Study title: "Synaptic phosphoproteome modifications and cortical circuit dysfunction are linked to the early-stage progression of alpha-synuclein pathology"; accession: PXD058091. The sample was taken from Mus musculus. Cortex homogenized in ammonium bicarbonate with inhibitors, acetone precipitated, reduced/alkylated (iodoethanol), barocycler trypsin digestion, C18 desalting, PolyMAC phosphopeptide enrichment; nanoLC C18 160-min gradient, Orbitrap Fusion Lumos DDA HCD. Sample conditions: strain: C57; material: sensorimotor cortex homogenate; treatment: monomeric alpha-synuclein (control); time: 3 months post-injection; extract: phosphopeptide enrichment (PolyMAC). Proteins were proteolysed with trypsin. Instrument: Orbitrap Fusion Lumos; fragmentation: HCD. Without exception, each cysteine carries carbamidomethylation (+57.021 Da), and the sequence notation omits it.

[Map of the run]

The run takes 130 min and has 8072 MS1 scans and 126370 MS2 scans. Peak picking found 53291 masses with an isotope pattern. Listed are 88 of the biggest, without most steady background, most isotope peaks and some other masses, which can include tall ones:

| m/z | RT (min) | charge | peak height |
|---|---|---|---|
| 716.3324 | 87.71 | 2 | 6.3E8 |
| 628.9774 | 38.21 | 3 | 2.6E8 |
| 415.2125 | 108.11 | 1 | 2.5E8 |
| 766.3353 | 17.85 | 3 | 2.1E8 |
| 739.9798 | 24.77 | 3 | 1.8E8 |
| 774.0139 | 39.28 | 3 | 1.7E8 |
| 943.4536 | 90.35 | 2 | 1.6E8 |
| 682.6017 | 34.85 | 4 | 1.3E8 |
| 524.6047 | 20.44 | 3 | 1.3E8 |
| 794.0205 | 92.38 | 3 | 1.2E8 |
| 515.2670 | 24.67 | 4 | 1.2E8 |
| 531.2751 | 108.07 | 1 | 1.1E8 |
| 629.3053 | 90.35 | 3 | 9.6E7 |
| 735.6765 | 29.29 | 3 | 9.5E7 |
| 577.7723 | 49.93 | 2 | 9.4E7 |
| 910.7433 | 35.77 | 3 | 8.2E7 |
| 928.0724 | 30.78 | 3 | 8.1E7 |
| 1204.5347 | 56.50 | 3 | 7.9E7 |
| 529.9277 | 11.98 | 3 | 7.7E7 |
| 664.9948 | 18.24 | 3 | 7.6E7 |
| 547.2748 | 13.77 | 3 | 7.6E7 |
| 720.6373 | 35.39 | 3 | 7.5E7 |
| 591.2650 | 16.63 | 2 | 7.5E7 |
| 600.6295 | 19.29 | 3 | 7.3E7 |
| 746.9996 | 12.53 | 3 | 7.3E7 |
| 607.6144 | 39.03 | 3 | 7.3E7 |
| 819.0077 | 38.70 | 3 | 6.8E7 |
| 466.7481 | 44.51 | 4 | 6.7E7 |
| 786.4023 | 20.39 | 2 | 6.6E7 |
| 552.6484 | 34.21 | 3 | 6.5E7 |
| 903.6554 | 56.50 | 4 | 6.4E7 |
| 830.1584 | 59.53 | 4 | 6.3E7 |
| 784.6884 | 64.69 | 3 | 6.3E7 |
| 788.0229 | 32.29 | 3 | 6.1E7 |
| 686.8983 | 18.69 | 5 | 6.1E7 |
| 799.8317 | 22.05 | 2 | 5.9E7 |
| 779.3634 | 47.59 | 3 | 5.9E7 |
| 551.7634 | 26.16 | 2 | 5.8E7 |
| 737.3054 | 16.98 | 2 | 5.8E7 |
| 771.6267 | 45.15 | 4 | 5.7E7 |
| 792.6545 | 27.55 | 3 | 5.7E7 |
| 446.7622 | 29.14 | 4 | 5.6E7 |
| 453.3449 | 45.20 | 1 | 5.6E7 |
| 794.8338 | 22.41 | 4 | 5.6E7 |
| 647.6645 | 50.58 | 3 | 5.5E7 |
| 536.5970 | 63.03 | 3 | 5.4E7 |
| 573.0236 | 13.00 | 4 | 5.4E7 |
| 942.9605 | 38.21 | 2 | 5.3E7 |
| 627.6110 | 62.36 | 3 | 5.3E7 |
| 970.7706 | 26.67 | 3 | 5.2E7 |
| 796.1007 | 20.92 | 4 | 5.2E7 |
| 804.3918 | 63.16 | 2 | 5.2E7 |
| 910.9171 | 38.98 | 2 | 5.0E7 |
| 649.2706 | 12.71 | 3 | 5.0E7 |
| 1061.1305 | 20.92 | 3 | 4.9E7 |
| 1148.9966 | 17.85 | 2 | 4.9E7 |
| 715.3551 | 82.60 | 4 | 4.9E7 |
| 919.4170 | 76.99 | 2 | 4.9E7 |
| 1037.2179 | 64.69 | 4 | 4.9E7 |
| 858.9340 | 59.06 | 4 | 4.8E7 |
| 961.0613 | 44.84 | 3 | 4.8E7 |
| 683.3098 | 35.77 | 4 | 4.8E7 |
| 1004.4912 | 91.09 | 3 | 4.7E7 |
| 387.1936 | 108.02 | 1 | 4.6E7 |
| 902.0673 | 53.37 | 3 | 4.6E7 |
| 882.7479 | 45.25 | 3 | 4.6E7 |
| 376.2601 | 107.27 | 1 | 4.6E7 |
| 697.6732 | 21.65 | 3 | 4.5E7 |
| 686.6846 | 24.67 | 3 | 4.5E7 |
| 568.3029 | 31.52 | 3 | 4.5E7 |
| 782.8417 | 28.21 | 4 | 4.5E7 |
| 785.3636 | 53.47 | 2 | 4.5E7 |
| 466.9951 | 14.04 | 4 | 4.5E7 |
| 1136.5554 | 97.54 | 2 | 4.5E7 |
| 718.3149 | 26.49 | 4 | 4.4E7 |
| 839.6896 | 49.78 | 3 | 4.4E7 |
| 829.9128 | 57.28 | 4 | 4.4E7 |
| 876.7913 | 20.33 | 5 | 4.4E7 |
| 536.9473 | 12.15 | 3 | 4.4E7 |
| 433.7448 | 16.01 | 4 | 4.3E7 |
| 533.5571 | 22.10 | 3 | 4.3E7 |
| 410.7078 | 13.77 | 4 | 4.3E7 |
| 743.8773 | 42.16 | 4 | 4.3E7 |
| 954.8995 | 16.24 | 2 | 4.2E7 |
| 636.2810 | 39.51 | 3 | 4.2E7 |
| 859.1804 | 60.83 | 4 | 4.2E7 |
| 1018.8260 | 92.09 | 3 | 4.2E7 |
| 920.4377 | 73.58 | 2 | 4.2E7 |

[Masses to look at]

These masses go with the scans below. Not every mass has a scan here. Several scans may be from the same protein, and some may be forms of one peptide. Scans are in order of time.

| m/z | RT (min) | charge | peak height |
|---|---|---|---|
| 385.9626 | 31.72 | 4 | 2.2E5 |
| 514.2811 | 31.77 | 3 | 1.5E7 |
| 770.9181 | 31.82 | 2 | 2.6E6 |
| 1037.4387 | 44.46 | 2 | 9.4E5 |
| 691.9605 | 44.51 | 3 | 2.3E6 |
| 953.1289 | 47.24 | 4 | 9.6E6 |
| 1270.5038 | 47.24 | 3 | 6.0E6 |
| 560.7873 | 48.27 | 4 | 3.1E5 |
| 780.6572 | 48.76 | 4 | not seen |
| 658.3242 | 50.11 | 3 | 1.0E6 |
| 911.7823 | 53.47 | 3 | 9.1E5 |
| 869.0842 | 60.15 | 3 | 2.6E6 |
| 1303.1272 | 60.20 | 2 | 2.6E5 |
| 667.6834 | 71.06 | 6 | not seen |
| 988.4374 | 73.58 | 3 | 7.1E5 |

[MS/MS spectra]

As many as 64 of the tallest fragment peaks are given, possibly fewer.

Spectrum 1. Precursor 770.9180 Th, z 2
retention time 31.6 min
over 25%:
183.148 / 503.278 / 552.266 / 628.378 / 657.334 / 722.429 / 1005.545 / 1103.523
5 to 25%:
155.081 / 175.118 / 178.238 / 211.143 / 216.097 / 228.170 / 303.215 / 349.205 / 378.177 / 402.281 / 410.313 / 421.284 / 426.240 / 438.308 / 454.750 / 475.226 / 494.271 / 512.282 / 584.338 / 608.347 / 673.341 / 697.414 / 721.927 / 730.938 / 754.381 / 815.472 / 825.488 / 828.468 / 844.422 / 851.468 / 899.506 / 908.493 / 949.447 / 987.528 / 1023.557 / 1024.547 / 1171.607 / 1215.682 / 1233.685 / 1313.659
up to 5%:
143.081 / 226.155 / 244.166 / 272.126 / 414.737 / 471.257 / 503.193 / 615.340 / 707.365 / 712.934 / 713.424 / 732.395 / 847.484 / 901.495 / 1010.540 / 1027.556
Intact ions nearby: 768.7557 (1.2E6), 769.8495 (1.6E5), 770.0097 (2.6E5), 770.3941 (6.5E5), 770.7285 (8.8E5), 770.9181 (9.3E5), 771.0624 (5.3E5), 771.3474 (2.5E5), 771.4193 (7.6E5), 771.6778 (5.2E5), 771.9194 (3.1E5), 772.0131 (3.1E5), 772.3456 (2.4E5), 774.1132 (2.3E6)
Fragment annotation: {"175.118": "y1 +R", "303.215": "y2 +K", "402.281": "y3 +V", "628.378": "y5 +PE", "949.447": "y8 +PGS[+79.9663]", "475.226": "y8++", "1103.523": "y10 +PG", "552.266": "y10++", "1313.659": "y12 +PL", "657.334": "y12++", "228.170": "b2 +KV", "438.308": "b4 +PL", "851.468": "y8-H3PO4", "426.240": "y8-H3PO4++", "908.493": "y9-H3PO4", "454.750": "y9-H3PO4++", "1005.545": "y10-H3PO4", "503.278": "y10-H3PO4++", "1215.682": "y12-H3PO4", "608.347": "y12-H3PO4++", "211.143": "b2-NH3", "421.284": "b4-NH3", "815.472": "b9-H3PO4", "410.313": "a4", "721.927": "precursor-H3PO4++", "155.081": "internal PG", "722.429": "precursor-H3PO4++ M+1"}
Likeliest peptide: KVPLPGPGS[+79.9663]PEVKR - 99%
From: Caskin-1 (Caskin1, Q6P9K8)

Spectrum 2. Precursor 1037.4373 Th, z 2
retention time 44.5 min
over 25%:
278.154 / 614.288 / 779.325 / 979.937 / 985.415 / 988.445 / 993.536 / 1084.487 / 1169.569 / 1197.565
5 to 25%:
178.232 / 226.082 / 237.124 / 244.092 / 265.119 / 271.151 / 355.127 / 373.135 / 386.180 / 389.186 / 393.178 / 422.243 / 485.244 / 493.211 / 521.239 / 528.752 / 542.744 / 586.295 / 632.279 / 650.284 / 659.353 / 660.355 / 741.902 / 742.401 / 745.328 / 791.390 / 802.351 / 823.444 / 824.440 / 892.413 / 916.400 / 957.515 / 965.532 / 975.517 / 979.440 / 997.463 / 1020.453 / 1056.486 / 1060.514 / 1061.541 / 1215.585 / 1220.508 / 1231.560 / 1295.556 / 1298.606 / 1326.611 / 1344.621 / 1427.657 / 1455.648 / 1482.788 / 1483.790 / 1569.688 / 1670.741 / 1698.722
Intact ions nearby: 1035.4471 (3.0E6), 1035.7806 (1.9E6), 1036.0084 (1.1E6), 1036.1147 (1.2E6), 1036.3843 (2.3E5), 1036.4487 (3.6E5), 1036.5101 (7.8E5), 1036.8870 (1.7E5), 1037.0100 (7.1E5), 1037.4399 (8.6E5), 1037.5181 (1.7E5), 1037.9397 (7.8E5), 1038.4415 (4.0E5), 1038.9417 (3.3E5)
Fragment annotation: {"278.154": "y2 +MK", "521.239": "y4 +NE", "650.284": "y5 +E", "779.325": "y6 +E", "892.413": "y7 +I", "271.151": "b2 +NR", "386.180": "b3 +D", "485.244": "b4 +V", "614.288": "b5 +E", "745.328": "b6 +M", "802.351": "b7 +G", "916.400": "b8 +N", "1295.556": "b11 +S[+79.9663]VI", "389.186": "y3-H2O", "632.279": "y5-H2O", "1060.514": "y9-H3PO4", "1231.560": "y11-H3PO4", "985.415": "b9-H3PO4", "493.211": "b9-H3PO4++", "1084.487": "b10-H3PO4", "542.744": "b10-H3PO4++", "1197.565": "b11-H3PO4", "1326.611": "b12-H3PO4", "1455.648": "b13-H3PO4", "1569.688": "b14-H3PO4", "1698.722": "b15-H3PO4", "586.295": "a5", "988.445": "precursor-H3PO4++", "226.082": "internal EN-H2O", "244.092": "internal EN", "355.127": "internal EEN-H2O", "373.135": "internal EEN"}
Likeliest peptide: NRDVEMGNS[+79.9663]VIEENEMK - 99%
From: Excitatory amino acid transporter 1 (Slc1a3, P56564)

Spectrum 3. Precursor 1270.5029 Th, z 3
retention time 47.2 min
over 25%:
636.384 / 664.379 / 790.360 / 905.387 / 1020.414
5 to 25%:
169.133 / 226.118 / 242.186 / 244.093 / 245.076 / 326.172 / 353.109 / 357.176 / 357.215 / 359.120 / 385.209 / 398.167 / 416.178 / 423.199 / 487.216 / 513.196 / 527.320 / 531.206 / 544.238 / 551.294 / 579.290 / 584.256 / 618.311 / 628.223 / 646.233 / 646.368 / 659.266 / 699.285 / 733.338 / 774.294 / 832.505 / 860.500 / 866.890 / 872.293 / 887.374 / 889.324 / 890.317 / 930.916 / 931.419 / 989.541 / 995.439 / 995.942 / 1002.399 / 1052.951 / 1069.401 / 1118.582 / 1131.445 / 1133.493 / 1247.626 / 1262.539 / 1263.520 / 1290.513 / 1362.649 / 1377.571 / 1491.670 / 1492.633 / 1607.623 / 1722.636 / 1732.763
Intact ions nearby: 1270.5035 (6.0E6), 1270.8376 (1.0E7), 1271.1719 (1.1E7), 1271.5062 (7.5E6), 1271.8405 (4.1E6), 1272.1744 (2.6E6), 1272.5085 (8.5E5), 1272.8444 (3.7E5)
Fragment annotation: {"618.311": "y5", "733.338": "y6 +D", "790.360": "y7 +G", "905.387": "y8 +D", "1020.414": "y9 +D", "1133.493": "y10 +I", "1262.539": "y11 +E", "1377.571": "y12 +D", "1607.623": "y14 +DD", "1722.636": "y15 +D", "242.186": "b2 +LK", "357.215": "b3 +D", "527.320": "b5 +LG", "664.379": "b6 +H", "860.500": "b8 +PV", "989.541": "b9 +E", "1118.582": "b10 +E", "1247.626": "b11 +E", "1362.649": "b12 +D", "357.176": "y3-H2O", "887.374": "y8-H2O", "1002.399": "y9-H2O", "646.368": "b6-H2O", "1732.763": "b16-H3PO4", "866.890": "b16-H3PO4++", "930.916": "b17-H3PO4++", "995.439": "b18-H3PO4++", "1052.951": "b19-H3PO4++", "636.384": "a6", "832.505": "a8", "244.093": "internal DQ", "245.076": "internal ED", "326.172": "internal PVE", "359.120": "internal DQD", "416.178": "internal DGDK", "423.199": "internal DLGH", "487.216": "internal DKDQ", "584.256": "internal PVEEE", "699.285": "internal PVEEED", "931.419": "b17-H3PO4++ M+1", "995.942": "b18-H3PO4++ M+1"}
Likeliest peptide: LKDLGHPVEEEDES[+79.9663]GDQEDDDDEIDDGDKDQDI - 99%
From: General vesicular transport factor p115 (Uso1, Q9Z1Z0)

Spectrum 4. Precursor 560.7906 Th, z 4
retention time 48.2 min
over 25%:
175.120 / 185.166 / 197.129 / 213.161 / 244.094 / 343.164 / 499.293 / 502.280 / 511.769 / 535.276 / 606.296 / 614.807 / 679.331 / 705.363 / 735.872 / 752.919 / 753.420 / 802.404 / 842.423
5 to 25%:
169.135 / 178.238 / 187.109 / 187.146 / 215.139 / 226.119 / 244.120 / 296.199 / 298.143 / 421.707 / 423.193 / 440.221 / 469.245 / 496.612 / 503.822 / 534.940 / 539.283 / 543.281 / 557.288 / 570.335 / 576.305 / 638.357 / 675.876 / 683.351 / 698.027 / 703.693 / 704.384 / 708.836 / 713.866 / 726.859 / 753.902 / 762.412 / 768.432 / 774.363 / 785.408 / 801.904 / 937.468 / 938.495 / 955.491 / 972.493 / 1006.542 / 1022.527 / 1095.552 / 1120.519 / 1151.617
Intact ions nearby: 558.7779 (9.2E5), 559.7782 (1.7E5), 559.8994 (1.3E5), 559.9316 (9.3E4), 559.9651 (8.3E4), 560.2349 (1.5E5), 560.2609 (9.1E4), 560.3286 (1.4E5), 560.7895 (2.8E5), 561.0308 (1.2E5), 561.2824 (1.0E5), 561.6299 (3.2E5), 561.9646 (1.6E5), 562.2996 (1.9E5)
Fragment annotation: {"499.293": "y5", "570.335": "y6 +A", "768.432": "y8 +PT", "1120.519": "y11 +GQS[+79.9663]", "801.904": "y16++", "534.940": "y16+++", "244.094": "b2 +DQ", "343.164": "b3 +V", "440.221": "b4 +P", "539.283": "b5 +V", "638.357": "b6 +V", "1022.527": "y11-H3PO4", "511.769": "y11-H3PO4++", "675.876": "y14-H3PO4++", "704.384": "y15-H3PO4++", "752.919": "y16-H3PO4++", "842.423": "y17-H2O++", "423.193": "b4-NH3", "226.119": "internal APG", "296.199": "internal VPV", "535.276": "y16+++ M+1", "753.420": "y16-H3PO4++ M+1"}
Likeliest peptide: DQVPVVPGSLKGQS[+79.9663]PTAPGPTK - 95%
From: Microtubule-associated protein 6 (Map6, Q7TSJ2)

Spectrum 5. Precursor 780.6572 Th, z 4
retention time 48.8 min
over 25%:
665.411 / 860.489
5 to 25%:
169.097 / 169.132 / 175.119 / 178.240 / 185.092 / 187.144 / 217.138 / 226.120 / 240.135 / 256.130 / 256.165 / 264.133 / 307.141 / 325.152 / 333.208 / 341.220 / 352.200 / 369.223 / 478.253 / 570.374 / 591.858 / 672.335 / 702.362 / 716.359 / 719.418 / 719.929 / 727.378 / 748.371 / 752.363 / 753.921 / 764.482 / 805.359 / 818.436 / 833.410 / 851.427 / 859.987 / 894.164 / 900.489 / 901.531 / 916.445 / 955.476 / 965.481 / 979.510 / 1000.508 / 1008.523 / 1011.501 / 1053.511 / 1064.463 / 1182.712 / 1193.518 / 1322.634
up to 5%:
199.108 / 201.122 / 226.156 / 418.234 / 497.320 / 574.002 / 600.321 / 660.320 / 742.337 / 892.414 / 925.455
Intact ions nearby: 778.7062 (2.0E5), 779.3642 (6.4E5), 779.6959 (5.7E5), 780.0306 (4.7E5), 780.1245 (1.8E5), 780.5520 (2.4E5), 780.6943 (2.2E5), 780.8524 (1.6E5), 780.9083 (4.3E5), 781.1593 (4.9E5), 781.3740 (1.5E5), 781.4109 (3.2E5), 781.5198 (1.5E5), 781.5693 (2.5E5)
Fragment annotation: {"175.119": "y1 +R", "369.223": "y3 +PP", "497.320": "y4 +K", "665.411": "y6 +PA", "333.208": "y6++", "764.482": "y7 +V", "901.531": "y8 +H", "1182.712": "y11 +PAL", "591.858": "y11++", "719.418": "y14++ +PGT", "859.987": "y17++ +PPS", "169.097": "b2 +PA", "256.130": "b3 +S", "752.363": "b8", "1053.511": "b22++", "851.427": "b26+++", "352.200": "y3-NH3", "753.921": "y15-H2O++", "325.152": "b4-H2O", "892.414": "b10-H2O", "185.092": "internal SP", "199.108": "internal TP", "226.156": "internal KP", "860.489": "y17++ M+1"}
Likeliest peptide: PASSPPSQSAS[+79.9663]PVKPPSPGTPALHVPAKPPR - 40% / PASS[+79.9663]PPSQSASPVKPPSPGTPALHVPAKPPR - 30% / PASSPPSQS[+79.9663]ASPVKPPSPGTPALHVPAKPPR - 15%
From: Caskin-1 (Caskin1, Q6P9K8)

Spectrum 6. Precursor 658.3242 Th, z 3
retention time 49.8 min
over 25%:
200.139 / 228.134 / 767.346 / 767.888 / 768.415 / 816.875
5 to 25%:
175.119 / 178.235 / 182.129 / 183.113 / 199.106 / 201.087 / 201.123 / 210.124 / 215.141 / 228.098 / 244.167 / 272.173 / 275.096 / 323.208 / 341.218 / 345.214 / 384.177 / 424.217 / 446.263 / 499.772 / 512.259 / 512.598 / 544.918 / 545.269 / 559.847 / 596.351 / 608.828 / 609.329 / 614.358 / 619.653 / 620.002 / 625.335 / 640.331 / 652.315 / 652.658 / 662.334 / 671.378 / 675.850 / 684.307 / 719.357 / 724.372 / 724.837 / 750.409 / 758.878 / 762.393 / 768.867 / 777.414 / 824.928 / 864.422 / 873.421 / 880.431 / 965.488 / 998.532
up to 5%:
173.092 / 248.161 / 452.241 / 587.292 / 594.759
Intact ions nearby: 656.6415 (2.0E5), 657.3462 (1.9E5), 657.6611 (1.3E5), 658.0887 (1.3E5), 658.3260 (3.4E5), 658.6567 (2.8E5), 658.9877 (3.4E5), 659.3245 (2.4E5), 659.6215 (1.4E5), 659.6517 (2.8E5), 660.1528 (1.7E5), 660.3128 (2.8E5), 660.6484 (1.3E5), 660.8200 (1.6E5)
Fragment annotation: {"248.161": "y2 +TK", "345.214": "y3 +P", "446.263": "y4 +T", "671.378": "y6 +PQ", "768.415": "y7 +P", "724.837": "y13++", "816.875": "y15++ +PS", "544.918": "y15+++", "873.421": "y16++ +L", "228.134": "b2 +QV", "341.218": "b3 +L", "750.409": "y7-H2O", "998.532": "y9-H3PO4", "499.772": "y9-H3PO4++", "675.850": "y13-H3PO4++", "719.357": "y14-H3PO4++", "767.888": "y15-H3PO4++", "864.422": "y16-H2O++", "210.124": "b2-H2O", "323.208": "b3-H2O", "594.759": "b11-NH3++", "200.139": "a2", "652.315": "precursor-H2O+++", "652.658": "precursor-NH3+++", "199.106": "internal TP", "424.217": "internal PPQT"}
Likeliest peptide: QVLPSGASHFT[+79.9663]PPQTPTK - 95%
From: Caskin-1 (Caskin1, Q6P9K8)

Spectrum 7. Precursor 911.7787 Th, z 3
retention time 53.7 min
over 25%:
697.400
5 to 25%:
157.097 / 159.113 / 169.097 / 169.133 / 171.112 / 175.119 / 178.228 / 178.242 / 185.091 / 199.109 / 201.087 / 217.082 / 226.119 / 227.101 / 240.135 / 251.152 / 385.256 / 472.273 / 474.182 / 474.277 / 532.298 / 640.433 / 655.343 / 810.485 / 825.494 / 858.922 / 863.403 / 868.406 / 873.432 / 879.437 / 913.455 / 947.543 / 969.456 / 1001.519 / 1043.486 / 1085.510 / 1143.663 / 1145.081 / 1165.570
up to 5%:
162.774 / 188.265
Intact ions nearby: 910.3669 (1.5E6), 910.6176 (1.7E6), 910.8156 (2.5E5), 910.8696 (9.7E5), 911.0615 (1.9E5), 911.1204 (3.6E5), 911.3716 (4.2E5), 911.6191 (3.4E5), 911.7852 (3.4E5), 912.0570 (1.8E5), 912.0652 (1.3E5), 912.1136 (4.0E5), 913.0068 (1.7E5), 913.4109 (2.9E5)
Fragment annotation: {"175.119": "y1 +R", "385.256": "y3 +PI", "697.400": "y6 +PSQ", "810.485": "y7 +I", "947.543": "y8 +H", "474.277": "y8++", "1143.663": "y10 +PV", "199.109": "b2-NH3", "157.097": "internal GV", "185.091": "internal PS", "217.082": "internal TD", "226.119": "internal QP", "251.152": "internal HI", "474.182": "internal DETQ"}
Likeliest peptide: KSVYGVTDETQSQS[+79.9663]PVHIPSQPIR - 60% / KSVYGVTDETQS[+79.9663]QSPVHIPSQPIR - 10% / KSVYGVT[+79.9663]DETQSQSPVHIPSQPIR - 5%
From: Regulator of G-protein signaling 6 (Rgs6, Q9Z2H2), if the peptide is right

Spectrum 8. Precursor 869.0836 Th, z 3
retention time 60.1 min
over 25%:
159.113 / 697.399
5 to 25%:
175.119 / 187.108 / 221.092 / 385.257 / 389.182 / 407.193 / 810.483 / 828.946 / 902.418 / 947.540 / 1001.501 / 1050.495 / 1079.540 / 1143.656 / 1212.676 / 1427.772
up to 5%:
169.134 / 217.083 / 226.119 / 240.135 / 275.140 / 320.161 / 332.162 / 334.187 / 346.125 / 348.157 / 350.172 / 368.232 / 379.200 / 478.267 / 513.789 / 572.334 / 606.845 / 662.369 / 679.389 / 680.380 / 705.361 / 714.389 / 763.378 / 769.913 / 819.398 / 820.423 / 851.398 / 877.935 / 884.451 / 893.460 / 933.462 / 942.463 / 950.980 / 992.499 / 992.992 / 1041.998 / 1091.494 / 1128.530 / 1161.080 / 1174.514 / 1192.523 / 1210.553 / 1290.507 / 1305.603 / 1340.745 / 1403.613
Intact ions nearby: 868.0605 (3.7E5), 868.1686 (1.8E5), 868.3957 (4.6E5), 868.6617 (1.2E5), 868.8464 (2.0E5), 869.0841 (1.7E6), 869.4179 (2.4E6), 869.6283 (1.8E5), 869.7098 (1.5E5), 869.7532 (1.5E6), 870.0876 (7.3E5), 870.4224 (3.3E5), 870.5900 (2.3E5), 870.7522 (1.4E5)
Fragment annotation: {"175.119": "y1 +R", "385.257": "y3 +PI", "697.399": "y6 +PSQ", "810.483": "y7 +I", "947.540": "y8 +H", "1143.656": "y10 +PV", "572.334": "y10++", "763.378": "y13++ +SQS[+79.9663]", "877.935": "y15++ +TQ", "942.463": "y16++ +E", "1050.495": "y18++ +TD", "1128.530": "y20++ +GV", "187.108": "b2 +SV", "350.172": "b3 +Y", "407.193": "b4 +G", "368.232": "y3-NH3", "679.389": "y6-H2O", "680.380": "y6-NH3", "1212.676": "y11-H3PO4", "606.845": "y11-H3PO4++", "1340.745": "y12-H3PO4", "1427.772": "y13-H3PO4", "714.389": "y13-H3PO4++", "828.946": "y15-H3PO4++", "893.460": "y16-H3PO4++", "933.462": "y16-H2O++", "950.980": "y17-H3PO4++", "1001.501": "y18-H3PO4++", "1079.540": "y20-H3PO4++", "1161.080": "y21-H3PO4++", "332.162": "b3-H2O", "389.182": "b4-H2O", "159.113": "a2", "379.200": "a4", "217.083": "internal TD", "221.092": "internal YG", "226.119": "internal QP", "320.161": "internal VYG", "334.187": "internal PVH", "346.125": "internal TDE"}
Likeliest peptide: SVYGVTDETQSQS[+79.9663]PVHIPSQPIR - 99%
From: Regulator of G-protein signaling 6 (Rgs6, Q9Z2H2)

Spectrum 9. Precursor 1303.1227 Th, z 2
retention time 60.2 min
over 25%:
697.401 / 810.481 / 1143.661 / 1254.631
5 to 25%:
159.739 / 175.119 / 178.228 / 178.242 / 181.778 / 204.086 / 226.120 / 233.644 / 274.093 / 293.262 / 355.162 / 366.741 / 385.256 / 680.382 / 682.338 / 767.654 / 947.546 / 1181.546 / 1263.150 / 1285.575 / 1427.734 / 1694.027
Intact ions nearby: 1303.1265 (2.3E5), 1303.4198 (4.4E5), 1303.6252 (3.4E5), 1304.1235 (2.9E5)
Same neutral mass as scan 8, in a different charge state and at about the same time. Recurring here: that scan's y1, y3, y6, y7, y8 and y10.
Fragment annotation: {"175.119": "y1 +R", "385.256": "y3 +PI", "697.401": "y6 +PSQ", "810.481": "y7 +I", "947.546": "y8 +H", "1143.661": "y10 +PV", "680.382": "y6-NH3", "226.120": "internal QP"}
Likeliest peptide: SVYGVTDETQSQS[+79.9663]PVHIPSQPIR - 55% / SVYGVTDETQS[+79.9663]QSPVHIPSQPIR - 15% / S[+79.9663]VYGVTDETQSQSPVHIPSQPIR - 5%
From: Regulator of G-protein signaling 6 (Rgs6, Q9Z2H2), if the peptide is right

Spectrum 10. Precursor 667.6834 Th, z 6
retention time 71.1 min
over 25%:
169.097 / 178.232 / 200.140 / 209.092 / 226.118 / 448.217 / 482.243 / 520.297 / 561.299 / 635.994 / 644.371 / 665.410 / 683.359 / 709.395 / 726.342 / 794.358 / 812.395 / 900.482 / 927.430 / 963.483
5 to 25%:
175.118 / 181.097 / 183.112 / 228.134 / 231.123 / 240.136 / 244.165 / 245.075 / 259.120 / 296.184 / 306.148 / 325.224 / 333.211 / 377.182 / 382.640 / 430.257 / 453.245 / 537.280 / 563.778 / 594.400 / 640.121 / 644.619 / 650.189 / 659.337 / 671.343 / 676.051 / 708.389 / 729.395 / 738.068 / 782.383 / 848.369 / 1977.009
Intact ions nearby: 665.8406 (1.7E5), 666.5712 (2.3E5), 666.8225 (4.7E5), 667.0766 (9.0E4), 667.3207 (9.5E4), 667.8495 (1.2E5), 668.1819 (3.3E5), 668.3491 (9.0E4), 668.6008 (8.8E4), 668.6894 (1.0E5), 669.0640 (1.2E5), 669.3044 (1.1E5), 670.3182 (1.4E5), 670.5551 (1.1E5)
Fragment annotation: {"175.118": "y1 +R", "665.410": "y6", "333.211": "y6++", "676.051": "y19+++", "708.389": "y20+++ +P", "209.092": "b2 +[-17.0265]-QP", "306.148": "b3 +P", "377.182": "b4 +A", "448.217": "b5 +A", "561.299": "b6 +L", "520.297": "b11-H2O++", "1977.009": "b21-H3PO4", "181.097": "a2", "240.136": "internal PAA", "325.224": "internal PVK", "594.400": "internal PAALIK"}
Likeliest peptide: [-17.0265]-QPPAALIKPASS[+79.9663]PPSQSASPVKPPSPGT[+79.9663]PALHVPAKPPR - 15% / [-17.0265]-QPPAALIKPASS[+79.9663]PPSQSASPVKPPS[+79.9663]PGTPALHVPAKPPR - 10% / [-17.0265]-QPPAALIKPASS[+79.9663]PPSQSAS[+79.9663]PVKPPSPGTPALHVPAKPPR - 10% / [-17.0265]-QPPAALIKPAS[+79.9663]SPPSQSASPVKPPSPGT[+79.9663]PALHVPAKPPR - 10%
From: Caskin-1 (Caskin1, Q6P9K8), if the peptide is right

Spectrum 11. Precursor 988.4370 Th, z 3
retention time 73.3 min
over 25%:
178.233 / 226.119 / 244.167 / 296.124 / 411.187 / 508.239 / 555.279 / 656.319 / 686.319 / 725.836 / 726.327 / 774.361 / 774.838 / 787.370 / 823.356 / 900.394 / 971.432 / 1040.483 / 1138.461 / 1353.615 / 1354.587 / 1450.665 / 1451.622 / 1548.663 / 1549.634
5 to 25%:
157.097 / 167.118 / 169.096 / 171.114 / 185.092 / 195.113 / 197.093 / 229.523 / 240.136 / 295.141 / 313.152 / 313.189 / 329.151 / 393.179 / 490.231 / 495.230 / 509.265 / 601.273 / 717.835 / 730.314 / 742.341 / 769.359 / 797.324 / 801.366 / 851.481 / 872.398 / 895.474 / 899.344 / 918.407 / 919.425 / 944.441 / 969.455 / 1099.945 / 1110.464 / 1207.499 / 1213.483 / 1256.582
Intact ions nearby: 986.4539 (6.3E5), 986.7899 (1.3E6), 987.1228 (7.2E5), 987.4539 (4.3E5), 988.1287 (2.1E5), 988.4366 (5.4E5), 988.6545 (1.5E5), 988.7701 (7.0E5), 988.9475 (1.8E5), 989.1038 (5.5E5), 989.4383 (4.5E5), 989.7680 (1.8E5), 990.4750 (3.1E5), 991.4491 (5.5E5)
Fragment annotation: {"244.167": "y2 +PK", "899.344": "y7", "1138.461": "y10 +PAA", "1451.622": "y13 +PSE", "1548.663": "y14 +P", "774.838": "y14++", "823.356": "y15++ +P", "656.319": "b6", "787.370": "b7 +M", "918.407": "b8 +M", "313.189": "y3-H3PO4", "157.097": "y3-H3PO4++", "601.273": "y5-H3PO4", "730.314": "y6-H3PO4", "801.366": "y7-H3PO4", "872.398": "y8-H3PO4", "1040.483": "y10-H3PO4", "1256.582": "y12-H3PO4", "1353.615": "y13-H3PO4", "1450.665": "y14-H3PO4", "725.836": "y14-H3PO4++", "774.361": "y15-H3PO4++", "509.265": "b5-H2O", "769.359": "b7-H2O", "900.394": "b8-H2O", "971.432": "b9-H2O", "171.114": "a2", "167.118": "internal PP-CO", "169.096": "internal PA", "185.092": "internal SP", "195.113": "internal PP", "226.119": "internal PQ", "240.136": "internal PAA", "295.141": "internal PQS-H2O", "313.152": "internal PQS", "411.187": "internal ESPP", "555.279": "internal PQSLE", "686.319": "internal PQSLEM"}
Likeliest peptide: TPQSLEMMAIESPPPSEPAAAECQS[+79.9663]PK - 99%
From: Caskin-1 (Caskin1, Q6P9K8)

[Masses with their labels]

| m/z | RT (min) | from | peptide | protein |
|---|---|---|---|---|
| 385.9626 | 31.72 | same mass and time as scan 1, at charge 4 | KVPLPGPGS[+79.9663]PEVKR | Caskin1 |
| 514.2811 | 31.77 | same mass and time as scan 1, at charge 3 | KVPLPGPGS[+79.9663]PEVKR | Caskin1 |
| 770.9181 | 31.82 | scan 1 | KVPLPGPGS[+79.9663]PEVKR | Caskin1 |
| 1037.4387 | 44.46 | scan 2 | NRDVEMGNS[+79.9663]VIEENEMK | Slc1a3 |
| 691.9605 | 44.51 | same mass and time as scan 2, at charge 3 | NRDVEMGNS[+79.9663]VIEENEMK | Slc1a3 |
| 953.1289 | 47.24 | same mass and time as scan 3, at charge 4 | LKDLGHPVEEEDES[+79.9663]GDQEDDDDEIDDGDKDQDI | Uso1 |
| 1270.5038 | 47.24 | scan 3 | LKDLGHPVEEEDES[+79.9663]GDQEDDDDEIDDGDKDQDI | Uso1 |
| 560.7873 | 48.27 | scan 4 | DQVPVVPGSLKGQS[+79.9663]PTAPGPTK | Map6 |
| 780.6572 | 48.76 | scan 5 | PASSPPSQSAS[+79.9663]PVKPPSPGTPALHVPAKPPR (site uncertain) | Caskin1 |
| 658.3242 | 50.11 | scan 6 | QVLPSGASHFT[+79.9663]PPQTPTK | Caskin1 |
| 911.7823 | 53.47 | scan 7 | KSVYGVTDETQSQS[+79.9663]PVHIPSQPIR (uncertain) | Rgs6, if the peptide is right |
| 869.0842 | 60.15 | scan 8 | SVYGVTDETQSQS[+79.9663]PVHIPSQPIR | Rgs6 |
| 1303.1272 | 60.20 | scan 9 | SVYGVTDETQSQS[+79.9663]PVHIPSQPIR (uncertain) | Rgs6, if the peptide is right |
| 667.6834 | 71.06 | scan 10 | [-17.0265]-QPPAALIKPASS[+79.9663]PPSQSASPVKPPSPGT[+79.9663]PALHVPAKPPR (only a guess) | Caskin1, if the peptide is right |
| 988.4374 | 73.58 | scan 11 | TPQSLEMMAIESPPPSEPAAAECQS[+79.9663]PK | Caskin1 |

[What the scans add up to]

- Scans 1, 5, 6 and 11: 4 peptides of Caskin-1 (Caskin1, Q6P9K8). These scans cover residues 626-652, 769-786, 1251-1264 and 1316-1346 of its 1431 residues. Scan 10 may belong here too.